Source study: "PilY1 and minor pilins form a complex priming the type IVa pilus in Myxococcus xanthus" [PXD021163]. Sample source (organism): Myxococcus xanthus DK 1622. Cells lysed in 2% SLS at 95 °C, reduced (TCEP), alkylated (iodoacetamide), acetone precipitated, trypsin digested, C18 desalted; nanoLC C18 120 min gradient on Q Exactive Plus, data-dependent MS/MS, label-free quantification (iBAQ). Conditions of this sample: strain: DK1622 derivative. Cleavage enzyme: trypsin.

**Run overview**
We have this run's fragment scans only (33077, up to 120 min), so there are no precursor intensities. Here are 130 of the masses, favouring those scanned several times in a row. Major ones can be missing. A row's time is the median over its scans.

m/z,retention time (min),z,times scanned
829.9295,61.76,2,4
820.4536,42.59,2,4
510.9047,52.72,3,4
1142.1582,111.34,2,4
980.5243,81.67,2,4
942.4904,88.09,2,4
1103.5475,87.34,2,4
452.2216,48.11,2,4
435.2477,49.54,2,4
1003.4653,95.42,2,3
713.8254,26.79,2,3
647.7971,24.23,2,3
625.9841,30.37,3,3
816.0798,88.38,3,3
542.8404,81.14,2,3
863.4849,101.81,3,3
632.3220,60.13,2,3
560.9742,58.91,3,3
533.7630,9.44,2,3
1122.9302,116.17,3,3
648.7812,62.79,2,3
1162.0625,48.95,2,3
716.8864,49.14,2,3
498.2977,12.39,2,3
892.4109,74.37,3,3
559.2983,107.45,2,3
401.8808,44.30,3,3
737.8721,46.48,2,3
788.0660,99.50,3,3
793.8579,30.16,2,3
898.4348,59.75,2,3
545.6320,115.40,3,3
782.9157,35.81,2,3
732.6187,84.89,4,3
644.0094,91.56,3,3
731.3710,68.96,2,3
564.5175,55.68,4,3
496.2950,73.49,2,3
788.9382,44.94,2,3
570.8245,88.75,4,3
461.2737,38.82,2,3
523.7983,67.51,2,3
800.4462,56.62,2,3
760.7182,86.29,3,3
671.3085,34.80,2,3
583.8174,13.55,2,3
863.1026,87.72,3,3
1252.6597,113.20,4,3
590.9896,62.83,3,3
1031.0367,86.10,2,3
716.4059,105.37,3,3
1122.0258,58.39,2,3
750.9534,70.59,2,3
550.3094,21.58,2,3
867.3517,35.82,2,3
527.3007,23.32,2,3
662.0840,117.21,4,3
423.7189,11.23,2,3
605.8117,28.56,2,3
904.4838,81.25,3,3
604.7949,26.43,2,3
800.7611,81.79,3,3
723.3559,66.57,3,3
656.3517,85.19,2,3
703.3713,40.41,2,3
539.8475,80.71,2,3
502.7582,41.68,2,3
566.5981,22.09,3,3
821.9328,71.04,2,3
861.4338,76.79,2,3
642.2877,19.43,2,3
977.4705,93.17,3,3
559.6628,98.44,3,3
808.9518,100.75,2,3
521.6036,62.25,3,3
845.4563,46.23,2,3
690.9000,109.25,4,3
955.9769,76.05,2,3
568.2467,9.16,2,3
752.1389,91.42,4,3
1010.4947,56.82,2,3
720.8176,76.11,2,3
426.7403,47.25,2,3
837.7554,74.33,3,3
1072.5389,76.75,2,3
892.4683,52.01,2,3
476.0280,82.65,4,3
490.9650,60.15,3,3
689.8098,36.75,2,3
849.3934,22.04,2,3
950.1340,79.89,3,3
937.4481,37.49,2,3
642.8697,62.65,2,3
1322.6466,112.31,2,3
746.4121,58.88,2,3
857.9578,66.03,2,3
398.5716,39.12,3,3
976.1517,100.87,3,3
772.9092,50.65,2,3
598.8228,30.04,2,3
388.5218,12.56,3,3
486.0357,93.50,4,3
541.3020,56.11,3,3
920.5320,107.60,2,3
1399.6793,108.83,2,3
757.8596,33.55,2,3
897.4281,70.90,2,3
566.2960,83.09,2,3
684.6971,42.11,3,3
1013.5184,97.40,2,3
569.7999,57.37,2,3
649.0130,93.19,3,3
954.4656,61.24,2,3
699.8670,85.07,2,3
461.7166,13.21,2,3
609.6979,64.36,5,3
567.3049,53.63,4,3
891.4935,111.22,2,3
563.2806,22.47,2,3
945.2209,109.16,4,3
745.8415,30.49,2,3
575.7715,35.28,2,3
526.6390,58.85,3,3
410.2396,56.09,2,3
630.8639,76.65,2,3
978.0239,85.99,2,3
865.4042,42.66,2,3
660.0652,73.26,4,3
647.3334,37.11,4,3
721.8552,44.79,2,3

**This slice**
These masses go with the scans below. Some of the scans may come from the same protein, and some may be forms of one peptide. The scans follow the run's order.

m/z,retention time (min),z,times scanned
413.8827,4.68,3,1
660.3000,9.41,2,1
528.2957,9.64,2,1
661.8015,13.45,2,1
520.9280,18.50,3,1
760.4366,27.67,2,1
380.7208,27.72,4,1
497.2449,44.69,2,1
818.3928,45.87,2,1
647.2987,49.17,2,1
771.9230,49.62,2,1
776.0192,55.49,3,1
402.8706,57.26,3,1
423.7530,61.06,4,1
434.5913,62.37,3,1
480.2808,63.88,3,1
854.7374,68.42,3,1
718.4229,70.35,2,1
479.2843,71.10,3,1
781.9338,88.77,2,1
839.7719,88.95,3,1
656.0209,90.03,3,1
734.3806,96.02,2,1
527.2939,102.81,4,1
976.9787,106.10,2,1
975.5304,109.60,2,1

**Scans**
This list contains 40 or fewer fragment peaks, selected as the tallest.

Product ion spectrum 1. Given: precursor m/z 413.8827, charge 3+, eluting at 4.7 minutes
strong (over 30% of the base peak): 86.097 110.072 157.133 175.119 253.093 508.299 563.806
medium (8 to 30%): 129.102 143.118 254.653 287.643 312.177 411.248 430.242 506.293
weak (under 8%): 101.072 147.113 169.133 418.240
ID: ALHDHGTPVHR
P(correct): 0.99
Lower-ranked matches: n/a
From: histidine kinase (MXAN_4053, Q1D542)
Assigned peaks: L/I immonium at 86.097, H immonium at 110.072, a2 at 157.133, y1 at 175.119, int HD at 253.093, y4++ at 254.653, b5++ at 287.643, y2 at 312.177, y3 at 411.248, y4 at 508.299

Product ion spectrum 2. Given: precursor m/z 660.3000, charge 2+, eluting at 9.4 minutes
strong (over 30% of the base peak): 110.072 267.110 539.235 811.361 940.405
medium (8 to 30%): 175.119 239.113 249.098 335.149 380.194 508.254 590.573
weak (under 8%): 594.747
ID: LEHESSEMTTR
P(correct): 0.99
Lower-ranked matches: n/a
From: Transcription termination factor Rho (rho, Q1D0P8)
Assigned peaks: H immonium at 110.072, y1 at 175.119, int EH-CO at 239.113, int EH-H2O at 249.098, int EH at 267.110, b3 at 380.194, y4 at 508.254, y9++ at 539.235, y10-H2O++ at 594.747, y7 at 811.361, y8 at 940.405

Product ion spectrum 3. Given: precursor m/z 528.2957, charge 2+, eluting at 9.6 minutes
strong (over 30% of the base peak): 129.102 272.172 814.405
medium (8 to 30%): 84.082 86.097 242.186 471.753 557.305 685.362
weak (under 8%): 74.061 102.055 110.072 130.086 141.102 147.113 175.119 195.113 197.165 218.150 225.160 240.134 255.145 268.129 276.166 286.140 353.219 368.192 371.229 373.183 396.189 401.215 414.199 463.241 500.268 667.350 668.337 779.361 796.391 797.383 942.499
ID: LKEQGVEPR
P(correct): 0.99
Lower-ranked matches: n/a
From: Glycerol kinase (glpK, Q1CXI5)
Assigned peaks: K-NH3 immonium at 84.082, L/I immonium at 86.097, E immonium at 102.055, y1 at 175.119, b2-NH3 at 225.160, b2 at 242.186, y2-NH3 at 255.145, int GVE-H2O at 268.129, y2 at 272.172, int GVE at 286.140, b3-H2O at 353.219, b3 at 371.229, y3 at 401.215, int EQGV at 414.199, y8-NH3++ at 463.241, y8++ at 471.753, y5 at 557.305, y6-H2O at 667.350, y6-NH3 at 668.337, y6 at 685.362, y7-H2O at 796.391, y7-NH3 at 797.383, y7 at 814.405, y8 at 942.499

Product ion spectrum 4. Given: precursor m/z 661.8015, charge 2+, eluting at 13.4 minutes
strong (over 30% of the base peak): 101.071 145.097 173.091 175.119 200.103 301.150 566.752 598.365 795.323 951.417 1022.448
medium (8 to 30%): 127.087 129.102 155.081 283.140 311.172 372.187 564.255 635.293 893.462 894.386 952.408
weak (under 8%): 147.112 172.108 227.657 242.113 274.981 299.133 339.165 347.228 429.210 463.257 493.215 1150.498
ID: TAQAGVC(+57.02)AAC(+57.02)SAR
P(correct): 0.99
Lower-ranked matches: n/a
From: B box-type domain-containing protein (MXAN_5709, Q1D0H6)
Assigned peaks: Q immonium at 101.071, a2 at 145.097, b2-H2O at 155.081, int AQ-CO at 172.108, b2 at 173.091, y1 at 175.119, int AQ at 200.103, b3-H2O at 283.140, b3 at 301.150, b4 at 372.187, b5 at 429.210, y4 at 493.215, y5 at 564.255, y11-H2O++ at 566.752, y6 at 635.293, y7 at 795.323, y8 at 894.386, y9 at 951.417, y10 at 1022.448, y11 at 1150.498

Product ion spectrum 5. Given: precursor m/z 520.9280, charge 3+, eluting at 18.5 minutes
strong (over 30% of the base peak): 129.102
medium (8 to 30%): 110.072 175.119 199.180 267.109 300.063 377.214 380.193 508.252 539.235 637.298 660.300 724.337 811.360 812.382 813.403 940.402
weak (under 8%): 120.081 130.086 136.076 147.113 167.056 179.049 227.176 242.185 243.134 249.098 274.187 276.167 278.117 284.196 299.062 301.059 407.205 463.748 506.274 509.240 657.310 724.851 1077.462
Relative to scan 2, this peptide measures about 241.18 Da heavier. Shared peaks include that scan's y1, y4, y7, y8 and y9++.
ID: LKLEHESSEMTTR
P(correct): 0.98
Lower-ranked matches: n/a
From: Transcription termination factor Rho (rho, Q1D0P8)
Assigned peaks: H immonium at 110.072, y1 at 175.119, b2 at 242.185, int LE at 243.134, int EH-H2O at 249.098, int EH at 267.109, y2 at 276.167, y3 at 377.214, int LEH at 380.193, y4 at 508.252, y9++ at 539.235, y5 at 637.298, y11++ at 660.300, y6 at 724.337, y7 at 811.360, y8 at 940.402, y9 at 1077.462

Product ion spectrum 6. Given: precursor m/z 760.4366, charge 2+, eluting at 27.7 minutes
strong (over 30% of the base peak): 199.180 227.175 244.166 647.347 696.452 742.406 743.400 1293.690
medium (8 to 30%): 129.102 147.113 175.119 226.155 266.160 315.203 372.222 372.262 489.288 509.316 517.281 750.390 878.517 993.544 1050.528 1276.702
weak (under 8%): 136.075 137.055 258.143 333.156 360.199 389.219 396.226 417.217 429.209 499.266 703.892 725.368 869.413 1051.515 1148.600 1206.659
ID: ILSGGVDANALHKPK
P(correct): 0.99
Lower-ranked matches: n/a
From: Transcription termination factor Rho (rho, Q1D0P8)
Assigned peaks: y1-H2O at 129.102, y1 at 147.113, a2 at 199.180, y2-H2O at 226.155, b2 at 227.175, y2 at 244.166, int LSG at 258.143, int HK at 266.160, y3 at 372.262, y4 at 509.316, y13++ at 647.347, y14++ at 703.892, y8 at 878.517, y9 at 993.544, b12 at 1148.600, y12 at 1206.659, b13 at 1276.702, y13 at 1293.690

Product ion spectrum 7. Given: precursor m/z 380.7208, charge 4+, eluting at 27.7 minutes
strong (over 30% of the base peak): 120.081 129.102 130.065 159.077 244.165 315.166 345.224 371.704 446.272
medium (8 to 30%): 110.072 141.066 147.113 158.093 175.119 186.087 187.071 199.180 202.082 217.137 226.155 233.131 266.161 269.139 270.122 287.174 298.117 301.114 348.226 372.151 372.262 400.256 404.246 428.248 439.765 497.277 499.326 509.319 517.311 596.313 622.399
The same neutral mass as scan 6, in a different charge state and at about the same time. Recurring here: scan 6's y1, y2, y3 and y4.
ID: ILSGGVDANALHKPK
P(correct): 0.99
Lower-ranked matches: n/a
From: Transcription termination factor Rho (rho, Q1D0P8)
Assigned peaks: H immonium at 110.072, y1-H2O at 129.102, y1 at 147.113, a2 at 199.180, int SGG at 202.082, y2-H2O at 226.155, y2 at 244.165, int DAN at 301.114, int LSGG at 315.166, int DANA at 372.151, y3 at 372.262, a5 at 400.256, y7++ at 404.246, b5 at 428.248, y8++ at 439.765, y9++ at 497.277, y4 at 509.319, y5 at 622.399

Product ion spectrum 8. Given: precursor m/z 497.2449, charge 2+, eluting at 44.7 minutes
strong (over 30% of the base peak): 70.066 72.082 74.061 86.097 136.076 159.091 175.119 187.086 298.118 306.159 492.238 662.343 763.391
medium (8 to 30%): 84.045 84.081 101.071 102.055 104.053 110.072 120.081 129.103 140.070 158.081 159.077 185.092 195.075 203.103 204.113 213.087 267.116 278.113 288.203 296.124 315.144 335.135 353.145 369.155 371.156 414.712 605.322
ID: ETTGLWMR
P(correct): 0.99
Lower-ranked matches: n/a
From: Glycerol kinase (glpK, Q1CXI5)
Assigned peaks: T immonium at 74.061, E-H2O immonium at 84.045, L/I immonium at 86.097, a1 at 102.055, M immonium at 104.053, int TG at 159.077, W immonium at 159.091, y1 at 175.119, a2 at 203.103, b2-H2O at 213.087, y2 at 306.159, b4-H2O at 371.156, y3 at 492.238, y4 at 605.322, y5 at 662.343, y6 at 763.391

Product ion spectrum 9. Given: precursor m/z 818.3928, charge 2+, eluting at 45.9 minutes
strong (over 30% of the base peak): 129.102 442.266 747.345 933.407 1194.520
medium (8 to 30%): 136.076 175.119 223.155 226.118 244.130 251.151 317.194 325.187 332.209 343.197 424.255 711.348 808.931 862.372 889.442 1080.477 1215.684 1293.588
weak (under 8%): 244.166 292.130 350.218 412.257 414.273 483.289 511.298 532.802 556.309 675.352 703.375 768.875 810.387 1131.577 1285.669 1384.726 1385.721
ID: VDKVNFADPMSDAAR
P(correct): 0.99
Lower-ranked matches: n/a
From: Transcription termination factor Rho (rho, Q1D0P8)
Assigned peaks: y1 at 175.119, int DK at 244.130, y3 at 317.194, b3-H2O at 325.187, b3 at 343.197, a4 at 414.273, b4-H2O at 424.255, b4 at 442.266, b5 at 556.309, b6 at 703.375, y13++ at 711.348, y7 at 747.345, y8 at 862.372, b8 at 889.442, y9 at 933.407, y10 at 1080.477, y11 at 1194.520, y12 at 1293.588

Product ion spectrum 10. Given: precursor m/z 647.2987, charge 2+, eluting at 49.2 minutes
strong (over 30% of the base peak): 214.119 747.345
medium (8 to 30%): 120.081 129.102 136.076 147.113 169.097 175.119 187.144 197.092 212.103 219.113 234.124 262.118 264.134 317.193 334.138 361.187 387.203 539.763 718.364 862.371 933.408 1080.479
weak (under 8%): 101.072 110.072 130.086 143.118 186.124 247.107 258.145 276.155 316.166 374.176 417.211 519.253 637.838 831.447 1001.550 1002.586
Against scan 9, this peptide measures about 342.19 Da lighter. Shared peaks include that scan's y1, y3, y7, y9 and y10. Shifted by that mass: that scan's b5 to 214.119 (b2 here), b6 to 361.187 (b3 here).
ID: VNFADPMSDAAR
P(correct): 0.99
Lower-ranked matches: n/a
From: Transcription termination factor Rho (rho, Q1D0P8)
Assigned peaks: F immonium at 120.081, y1 at 175.119, a2 at 186.124, b2-NH3 at 197.092, b2 at 214.119, int FA at 219.113, int NF-CO at 234.124, int NF at 262.118, y3 at 317.193, int FAD at 334.138, b3 at 361.187, y7++ at 374.176, y5 at 519.253, y7 at 747.345, b8 at 862.371, y9 at 933.408, y10 at 1080.479

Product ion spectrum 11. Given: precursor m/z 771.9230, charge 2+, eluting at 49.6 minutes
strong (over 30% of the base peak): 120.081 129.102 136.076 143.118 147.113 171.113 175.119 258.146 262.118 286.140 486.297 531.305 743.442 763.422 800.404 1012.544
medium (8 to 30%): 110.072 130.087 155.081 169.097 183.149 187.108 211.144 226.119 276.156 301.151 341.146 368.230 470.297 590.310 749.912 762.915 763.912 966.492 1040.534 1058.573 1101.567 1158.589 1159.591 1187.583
ID: FNLRPGDTVTGPIR
P(correct): 0.90
Lower-ranked matches: n/a
From: Transcription termination factor Rho (rho, Q1D0P8)
Assigned peaks: F immonium at 120.081, y1 at 175.119, int VTG at 258.146, b2 at 262.118, y3-NH3 at 368.230, b4 at 531.305, y7 at 743.442, parent-H2O++ at 762.915, parent-H2O++ 13C at 763.422, b7 at 800.404, y10 at 1012.544, b10 at 1101.567, b11 at 1158.589, b11 13C at 1159.591

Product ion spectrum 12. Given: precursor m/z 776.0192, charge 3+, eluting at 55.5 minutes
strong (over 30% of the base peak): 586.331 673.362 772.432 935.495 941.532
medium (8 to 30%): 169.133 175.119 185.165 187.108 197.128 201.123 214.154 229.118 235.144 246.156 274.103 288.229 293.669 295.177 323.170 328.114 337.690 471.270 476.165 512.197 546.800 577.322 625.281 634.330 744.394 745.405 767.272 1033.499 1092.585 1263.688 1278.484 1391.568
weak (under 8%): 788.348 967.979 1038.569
ID: SADSDYQPSPDDIYVSPSQVR
P(correct): 0.90
Lower-ranked matches: n/a
From: Transcription termination factor Rho (rho, Q1D0P8)
Assigned peaks: y1 at 175.119, int VS at 187.108, int DI-CO at 201.123, int DI at 229.118, b3 at 274.103, y5++ at 293.669, int PDD at 328.114, y4-H2O at 471.270, b5 at 476.165, int PSPDD at 512.197, y5 at 586.331, int PSPDDI at 625.281, y6 at 673.362, y7 at 772.432, y8 at 935.495, b12 at 1278.484, b13 at 1391.568

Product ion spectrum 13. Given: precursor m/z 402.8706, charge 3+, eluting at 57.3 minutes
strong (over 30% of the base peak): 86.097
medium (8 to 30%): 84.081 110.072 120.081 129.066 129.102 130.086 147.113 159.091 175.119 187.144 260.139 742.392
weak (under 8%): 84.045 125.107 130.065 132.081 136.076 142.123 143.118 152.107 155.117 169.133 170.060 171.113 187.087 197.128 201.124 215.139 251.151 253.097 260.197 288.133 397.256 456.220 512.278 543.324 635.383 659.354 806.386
ID: LTWM(+15.99)FDHLK
P(correct): 0.99
Lower-ranked matches: n/a
From: Glycerol kinase (glpK, Q1CXI5)
Assigned peaks: K-NH3 immonium at 84.081, L/I immonium at 86.097, H immonium at 110.072, F immonium at 120.081, y1-H2O at 129.102, y1-NH3 at 130.086, y1 at 147.113, W immonium at 159.091, a2 at 187.144, b2-H2O at 197.128, b2 at 215.139, int HL at 251.151, int TW-CO at 260.139, y2 at 260.197, int TW at 288.133, y3 at 397.256, y4 at 512.278, y5 at 659.354, y6-CH4SO at 742.392, y6 at 806.386

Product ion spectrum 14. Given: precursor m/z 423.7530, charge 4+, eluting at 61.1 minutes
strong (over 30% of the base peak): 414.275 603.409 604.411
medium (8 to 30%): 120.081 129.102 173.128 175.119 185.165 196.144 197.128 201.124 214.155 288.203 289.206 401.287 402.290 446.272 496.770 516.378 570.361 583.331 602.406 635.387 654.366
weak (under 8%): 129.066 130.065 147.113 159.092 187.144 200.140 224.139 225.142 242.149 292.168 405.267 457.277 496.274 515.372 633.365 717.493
ID: AGKTVLLQNIAHAISR
P(correct): 0.90
Lower-ranked matches: n/a
From: Transcription termination factor Rho (rho, Q1D0P8)
Assigned peaks: b3-H2O++ at 120.081, b2 at 129.066, y1 at 175.119, y5++ at 292.168, y4 at 446.272, b5 at 457.277, y9-H2O++ at 496.274, y9-NH3++ at 496.770, b6 at 570.361, y5 at 583.331, y6 at 654.366

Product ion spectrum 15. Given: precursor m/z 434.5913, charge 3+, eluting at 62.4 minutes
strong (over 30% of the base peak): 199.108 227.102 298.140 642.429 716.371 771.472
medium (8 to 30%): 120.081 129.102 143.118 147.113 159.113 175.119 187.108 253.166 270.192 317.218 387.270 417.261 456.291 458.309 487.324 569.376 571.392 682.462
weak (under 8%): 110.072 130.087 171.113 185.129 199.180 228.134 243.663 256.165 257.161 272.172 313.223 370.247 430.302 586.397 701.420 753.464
ID: IRFPSDVGLGIK
P(correct): 0.90
Lower-ranked matches: n/a
From: Isocitrate dehydrogenase [NADP] (icd, Q1D6J3)
Assigned peaks: F immonium at 120.081, y1-H2O at 129.102, y1-NH3 at 130.087, y1 at 147.113, y3++ at 159.113, int GLG at 228.134, b2-NH3 at 253.166, b2 at 270.192, y3 at 317.218, b3 at 417.261, y4 at 430.302, y5 at 487.324, y6 at 586.397, y7 at 701.420, b6 at 716.371

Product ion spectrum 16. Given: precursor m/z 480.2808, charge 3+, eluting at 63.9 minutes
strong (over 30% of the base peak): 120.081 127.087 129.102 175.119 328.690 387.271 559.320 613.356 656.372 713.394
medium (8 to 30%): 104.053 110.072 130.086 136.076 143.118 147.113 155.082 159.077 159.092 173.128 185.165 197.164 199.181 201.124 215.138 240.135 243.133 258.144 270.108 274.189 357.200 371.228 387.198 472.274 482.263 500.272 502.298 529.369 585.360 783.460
ID: KEELLLGPGDLVR
P(correct): 0.99
Lower-ranked matches: n/a
From: Transcription termination factor Rho (rho, Q1D0P8)
Assigned peaks: int GP-CO at 127.087, int GP at 155.082, y1 at 175.119, int EL-CO at 215.138, b2-H2O at 240.135, int EL at 243.133, b2 at 258.144, int PGD at 270.108, y2 at 274.189, y6++ at 328.690, y7++ at 357.200, y3 at 387.271, a4 at 472.274, b4-H2O at 482.263, b4 at 500.272, y4 at 502.298, y5 at 559.320, a5 at 585.360, b5 at 613.356, y6 at 656.372, y7 at 713.394, b7 at 783.460

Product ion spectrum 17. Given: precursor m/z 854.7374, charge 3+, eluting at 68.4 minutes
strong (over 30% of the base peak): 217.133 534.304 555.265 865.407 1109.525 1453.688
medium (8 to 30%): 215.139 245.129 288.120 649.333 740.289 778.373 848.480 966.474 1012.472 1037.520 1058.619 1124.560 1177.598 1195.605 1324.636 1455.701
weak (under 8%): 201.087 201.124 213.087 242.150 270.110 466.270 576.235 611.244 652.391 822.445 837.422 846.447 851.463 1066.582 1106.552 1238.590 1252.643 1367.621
ID: TGETVLLHDASAEEPFSEDPYVR
P(correct): 0.99
Lower-ranked matches: n/a
From: histidine kinase (MXAN_4053, Q1D542)
Assigned peaks: int AE at 201.087, int TV at 201.124, int DP at 213.087, int PF-CO at 217.133, int PF at 245.129, b3-H2O at 270.110, b3 at 288.120, y4 at 534.304, y9++ at 555.265, int PFSED at 576.235, y5 at 649.333, y6 at 778.373, b8 at 851.463, y7 at 865.407, y8 at 1012.472, b10 at 1037.520, b11-H2O at 1106.552, y9 at 1109.525, b11 at 1124.560, b12-H2O at 1177.598, b12 at 1195.605, b13 at 1324.636, y11 at 1367.621, b14 at 1453.688

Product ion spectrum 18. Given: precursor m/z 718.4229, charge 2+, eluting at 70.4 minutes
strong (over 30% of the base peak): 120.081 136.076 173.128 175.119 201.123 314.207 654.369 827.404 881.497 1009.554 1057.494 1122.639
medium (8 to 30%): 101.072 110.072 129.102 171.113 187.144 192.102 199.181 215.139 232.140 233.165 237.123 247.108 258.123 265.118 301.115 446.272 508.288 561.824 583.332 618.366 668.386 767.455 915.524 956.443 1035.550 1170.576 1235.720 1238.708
Against scan 14, the neutral mass is about 256.15 Da lighter. The peaks in common include that scan's y1, y4, y5 and y6. Shifted by that mass: scan 14's b5 to 201.123 (b2 here), b6 to 314.207 (b3 here).
ID: TVLLQNIAHAISR
P(correct): 0.99
Lower-ranked matches: n/a
From: Transcription termination factor Rho (rho, Q1D0P8)
Assigned peaks: Q immonium at 101.072, H immonium at 110.072, a2 at 173.128, y1 at 175.119, b2 at 201.123, b3 at 314.207, y4 at 446.272, y10++ at 561.824, y5 at 583.332, y11++ at 618.366, y6 at 654.369, y7 at 767.455, y8 at 881.497, y9 at 1009.554, y10 at 1122.639, y11 at 1235.720
Probable co-eluting peptide: YTITEGFDIYGR, 2+, precursor 717.85. Ions: y2 at 232.140, b2 at 265.118, y4 at 508.288, y7 at 827.404, y8 at 956.443, y9 at 1057.494, y10 at 1170.576

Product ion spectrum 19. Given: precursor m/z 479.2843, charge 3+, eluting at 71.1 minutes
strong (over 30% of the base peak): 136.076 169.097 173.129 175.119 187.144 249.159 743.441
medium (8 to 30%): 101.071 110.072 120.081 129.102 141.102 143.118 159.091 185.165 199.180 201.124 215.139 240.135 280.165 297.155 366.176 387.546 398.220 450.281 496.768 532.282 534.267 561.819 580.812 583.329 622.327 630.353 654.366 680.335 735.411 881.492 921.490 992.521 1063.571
The same neutral mass as scan 18, in a different charge state. Shared peaks include that scan's b2, y1, y5, y6, y8 and y10++.
ID: TVLLQNIAHAISR
P(correct): 0.99
Lower-ranked matches: n/a
From: Transcription termination factor Rho (rho, Q1D0P8)
Assigned peaks: Q immonium at 101.071, H immonium at 110.072, a2 at 173.129, y1 at 175.119, b2 at 201.124, y9-NH3++ at 496.768, y10++ at 561.819, y5 at 583.329, y6 at 654.366, y8 at 881.492, y9-NH3 at 992.521
Probable co-eluting peptide: LYPAAWLGDKFR, 3+, precursor 479.59. Ions: y3 at 450.281, y5 at 622.327, y6 at 735.411, y7 at 921.490, y9 at 1063.571

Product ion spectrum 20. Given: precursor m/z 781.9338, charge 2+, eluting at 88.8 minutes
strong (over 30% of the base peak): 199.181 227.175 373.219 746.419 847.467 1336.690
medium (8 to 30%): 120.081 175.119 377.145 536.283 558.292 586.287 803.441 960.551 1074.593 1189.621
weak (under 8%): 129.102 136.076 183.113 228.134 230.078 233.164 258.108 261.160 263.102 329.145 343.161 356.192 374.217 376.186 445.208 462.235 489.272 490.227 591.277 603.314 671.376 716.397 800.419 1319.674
ID: ILFDNLTPLYPTR
P(correct): 0.99
Lower-ranked matches: n/a
From: Transcription termination factor Rho (rho, Q1D0P8)
Assigned peaks: F immonium at 120.081, Y immonium at 136.076, y1 at 175.119, a2 at 199.181, b2 at 227.175, int NL at 228.134, int DN at 230.078, int LF-CO at 233.164, int LF at 261.160, int FD at 263.102, int DNL at 343.161, y3-NH3 at 356.192, y3 at 373.219, int LFD at 376.186, int FDN at 377.145, b4 at 489.272, int LFDN at 490.227, y4 at 536.283, b5-NH3 at 586.287, b5 at 603.314, b6 at 716.397, y6 at 746.419, b7-NH3 at 800.419, y7 at 847.467, y8 at 960.551, y9 at 1074.593, y10 at 1189.621, y11-NH3 at 1319.674, y11 at 1336.690

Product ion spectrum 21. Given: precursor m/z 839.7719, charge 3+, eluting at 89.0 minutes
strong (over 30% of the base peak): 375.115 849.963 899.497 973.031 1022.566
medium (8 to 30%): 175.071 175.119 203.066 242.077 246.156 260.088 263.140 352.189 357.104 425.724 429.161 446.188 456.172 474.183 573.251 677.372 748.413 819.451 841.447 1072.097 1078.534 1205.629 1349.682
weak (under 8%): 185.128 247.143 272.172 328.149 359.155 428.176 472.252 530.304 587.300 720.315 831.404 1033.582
ID: DSGDVVFVPALAGLGAPHWRPEAR
P(correct): 0.90
Lower-ranked matches: n/a
From: Glycerol kinase (glpK, Q1CXI5)
Assigned peaks: a2 at 175.071, y1 at 175.119, int AL at 185.128, b2 at 203.066, b3-H2O at 242.077, y2 at 246.156, int VF at 247.143, b3 at 260.088, b4-H2O at 357.104, int SGDV at 359.155, b4 at 375.115, a5 at 446.188, b5-H2O at 456.172, y4 at 472.252, b5 at 474.183, b6 at 573.251, b7 at 720.315, y16-NH3++ at 841.447, y16++ at 849.963, y17++ at 899.497, y18++ at 973.031, y19++ at 1022.566, y20++ at 1072.097

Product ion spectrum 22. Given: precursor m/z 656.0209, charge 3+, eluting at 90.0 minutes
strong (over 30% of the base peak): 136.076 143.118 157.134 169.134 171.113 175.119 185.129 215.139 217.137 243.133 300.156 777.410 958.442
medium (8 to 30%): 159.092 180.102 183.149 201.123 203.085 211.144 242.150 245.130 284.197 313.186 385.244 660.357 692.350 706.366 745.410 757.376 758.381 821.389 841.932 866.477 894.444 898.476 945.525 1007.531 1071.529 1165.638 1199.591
ID: AVLEGIALQIHDLAEAM(+15.99)R
P(correct): 0.99
Lower-ranked matches: n/a
From: Glycerol kinase (glpK, Q1CXI5)
Assigned peaks: a2 at 143.118, int IA-CO at 157.134, b2 at 171.113, y1 at 175.119, int IA at 185.129, int LE-CO at 215.139, int LQ at 242.150, int LE at 243.133, b3 at 284.197, int LEG at 300.156, int ALQ at 313.186, y12-CH4SO++ at 660.357, y12++ at 692.350, y14-CH4SO++ at 745.410, y14++ at 777.410, y7 at 821.389, y15++ at 841.932, y16-CH4SO++ at 866.477, y8-CH4SO at 894.444, y16++ at 898.476, y8 at 958.442, y9-CH4SO at 1007.531, y9 at 1071.529, y10 at 1199.591

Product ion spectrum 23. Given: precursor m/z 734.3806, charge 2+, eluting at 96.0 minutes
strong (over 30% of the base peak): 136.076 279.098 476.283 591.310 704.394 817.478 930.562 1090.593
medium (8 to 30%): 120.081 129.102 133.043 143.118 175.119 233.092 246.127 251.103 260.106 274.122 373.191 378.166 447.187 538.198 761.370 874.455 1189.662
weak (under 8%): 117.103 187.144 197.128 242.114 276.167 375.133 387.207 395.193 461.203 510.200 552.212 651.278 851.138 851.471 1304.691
ID: YDVC(+57.02)ILLDSITR
P(correct): 0.99
Lower-ranked matches: n/a
From: Transcription termination factor Rho (rho, Q1D0P8)
Assigned peaks: C(cam) immonium at 133.043, Y immonium at 136.076, y1 at 175.119, int C(+57.02)I-CO at 246.127, a2 at 251.103, int VC(+57.02) at 260.106, int C(+57.02)I at 274.122, y2 at 276.167, b2 at 279.098, int VC(+57.02)I at 373.191, int DVC(+57.02) at 375.133, b3 at 378.166, int C(+57.02)IL at 387.207, y4 at 476.283, a4 at 510.200, b4 at 538.198, y5 at 591.310, b5 at 651.278, y6 at 704.394, y7 at 817.478, y8 at 930.562, y9 at 1090.593, y10 at 1189.662, y11 at 1304.691

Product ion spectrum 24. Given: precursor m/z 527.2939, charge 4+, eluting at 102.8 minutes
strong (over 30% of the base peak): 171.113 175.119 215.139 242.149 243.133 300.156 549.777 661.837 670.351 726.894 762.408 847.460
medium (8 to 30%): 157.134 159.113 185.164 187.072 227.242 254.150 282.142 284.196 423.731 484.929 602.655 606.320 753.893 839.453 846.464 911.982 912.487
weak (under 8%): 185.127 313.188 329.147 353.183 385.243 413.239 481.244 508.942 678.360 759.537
Compared with scan 22, this peptide measures about 140.11 Da heavier. The peaks in common include that scan's b2, b3 and y1. Moved by the same mass, divided by the ion's charge: scan 22's y12++ to 762.408 (y13++ here), y14++ to 847.460 (y15++ here), y15++ to 911.982 (y16++ here).
ID: AVLEGIALQIHDLAEAMRR
P(correct): 0.99
Lower-ranked matches: n/a
From: Glycerol kinase (glpK, Q1CXI5)
Assigned peaks: int IA-CO at 157.134, b2 at 171.113, y1 at 175.119, int IA at 185.127, int EG at 187.072, int LE-CO at 215.139, int LQ at 242.149, int LE at 243.133, int LEG-H2O at 282.142, b3 at 284.196, int LEG at 300.156, int ALQ at 313.188, a4 at 385.243, b4 at 413.239, y7++ at 423.731, y8++ at 481.244, y12+++ at 484.929, y9++ at 549.777, y10++ at 606.320, y11-NH3++ at 661.837, y11++ at 670.351, y12++ at 726.894, y13-NH3++ at 753.893, y13++ at 762.408, y7 at 846.464, y15++ at 847.460, y16++ at 911.982, y16++ 13C at 912.487

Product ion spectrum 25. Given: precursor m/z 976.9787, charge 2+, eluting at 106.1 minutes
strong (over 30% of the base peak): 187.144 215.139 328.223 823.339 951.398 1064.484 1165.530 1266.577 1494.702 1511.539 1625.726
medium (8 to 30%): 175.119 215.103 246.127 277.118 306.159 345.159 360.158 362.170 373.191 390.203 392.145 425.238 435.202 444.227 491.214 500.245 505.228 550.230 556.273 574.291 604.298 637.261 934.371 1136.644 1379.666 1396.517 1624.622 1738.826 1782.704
ID: TLLMDLTTLQWSDEMR
P(correct): 0.99
Lower-ranked matches: n/a
From: Glycerol kinase (glpK, Q1CXI5)
Assigned peaks: y1 at 175.119, a2 at 187.144, b2 at 215.139, y2 at 306.159, b3 at 328.223, int LMD at 360.158, y3 at 435.202, y4 at 550.230, b5 at 574.291, y5 at 637.261, y6 at 823.339, y7-NH3 at 934.371, y7 at 951.398, y8 at 1064.484, y9 at 1165.530, y10 at 1266.577, y11 at 1379.666, y12 at 1494.702, y13 at 1625.726, y14 at 1738.826

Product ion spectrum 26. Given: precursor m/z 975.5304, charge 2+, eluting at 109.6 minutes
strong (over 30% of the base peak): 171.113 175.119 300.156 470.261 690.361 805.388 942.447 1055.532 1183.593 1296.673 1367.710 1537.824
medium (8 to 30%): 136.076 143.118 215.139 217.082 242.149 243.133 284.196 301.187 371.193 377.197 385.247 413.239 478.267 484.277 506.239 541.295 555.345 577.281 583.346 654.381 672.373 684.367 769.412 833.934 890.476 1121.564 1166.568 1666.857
Compared with scan 22, the neutral mass is about 15.99 Da lighter. Recurring here: that scan's b2, b3 and y1. Shifted by that mass, divided by the ion's charge: scan 22's y7 to 805.388, y8 to 942.447, y9 to 1055.532, y10 to 1183.593, y14++ to 769.412.
ID: AVLEGIALQIHDLAEAMR
P(correct): 0.99
Lower-ranked matches: n/a
From: Glycerol kinase (glpK, Q1CXI5)
Assigned peaks: a2 at 143.118, b2 at 171.113, y1 at 175.119, int LE-CO at 215.139, int LQ at 242.149, int LE at 243.133, b3 at 284.196, int LEG at 300.156, int EGIA at 371.193, y3 at 377.197, a4 at 385.247, b4 at 413.239, b5 at 470.261, y4 at 506.239, y5 at 577.281, b6 at 583.346, b7 at 654.381, y6 at 690.361, y14++ at 769.412, y7 at 805.388, y15++ at 833.934, y16++ at 890.476, y8 at 942.447, y9 at 1055.532, y10-NH3 at 1166.568, y10 at 1183.593, y11 at 1296.673, y12 at 1367.710, y14 at 1537.824, y15 at 1666.857

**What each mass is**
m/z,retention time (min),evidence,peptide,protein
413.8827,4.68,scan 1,ALHDHGTPVHR,histidine kinase (Q1D542)
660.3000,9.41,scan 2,LEHESSEMTTR,rho
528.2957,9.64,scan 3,LKEQGVEPR,glpK
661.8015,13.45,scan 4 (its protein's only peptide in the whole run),TAQAGVC(+57.02)AAC(+57.02)SAR,B box-type domain-containing protein (Q1D0H6) (rests on one peptide)
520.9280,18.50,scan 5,LKLEHESSEMTTR,rho
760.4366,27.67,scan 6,ILSGGVDANALHKPK,rho
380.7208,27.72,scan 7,ILSGGVDANALHKPK,rho
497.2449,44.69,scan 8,ETTGLWMR,glpK
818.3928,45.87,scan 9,VDKVNFADPMSDAAR,rho
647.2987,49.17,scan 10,VNFADPMSDAAR,rho
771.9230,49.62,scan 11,FNLRPGDTVTGPIR,rho
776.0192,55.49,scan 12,SADSDYQPSPDDIYVSPSQVR,rho
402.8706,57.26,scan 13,LTWM(+15.99)FDHLK,glpK
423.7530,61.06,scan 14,AGKTVLLQNIAHAISR,rho
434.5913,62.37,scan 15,IRFPSDVGLGIK,icd
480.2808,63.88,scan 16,KEELLLGPGDLVR,rho
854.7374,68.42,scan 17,TGETVLLHDASAEEPFSEDPYVR,histidine kinase (Q1D542)
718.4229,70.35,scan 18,TVLLQNIAHAISR,rho
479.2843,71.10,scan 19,TVLLQNIAHAISR,rho
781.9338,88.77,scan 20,ILFDNLTPLYPTR,rho
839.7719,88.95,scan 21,DSGDVVFVPALAGLGAPHWRPEAR,glpK
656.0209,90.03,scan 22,AVLEGIALQIHDLAEAM(+15.99)R,glpK
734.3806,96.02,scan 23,YDVC(+57.02)ILLDSITR,rho
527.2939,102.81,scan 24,AVLEGIALQIHDLAEAMRR,glpK
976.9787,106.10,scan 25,TLLMDLTTLQWSDEMR,glpK
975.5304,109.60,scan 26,AVLEGIALQIHDLAEAMR,glpK

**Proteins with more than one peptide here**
- Scans 1 and 17: 2 peptides of histidine kinase (MXAN_4053, Q1D542). These scans cover residues 506-516 and 1383-1405 of its 1764 residues.
- Scans 2, 5, 6, 7, 9, 10, 11, 12, 14, 16, 18, 19, 20 and 23: 12 peptides of Transcription termination factor Rho (rho, Q1D0P8). These scans cover residues 70-90, 92-105, 119-133, 136-148, 150-162, 184-199, 260-271, 286-300 and 369-381 of its 420 residues.
- Scans 3, 8, 13, 21, 22, 24, 25 and 26: 7 peptides of Glycerol kinase (glpK, Q1CXI5). These scans cover residues 85-92, 116-124, 142-150, 190-205, 341-364 and 382-400 of its 496 residues.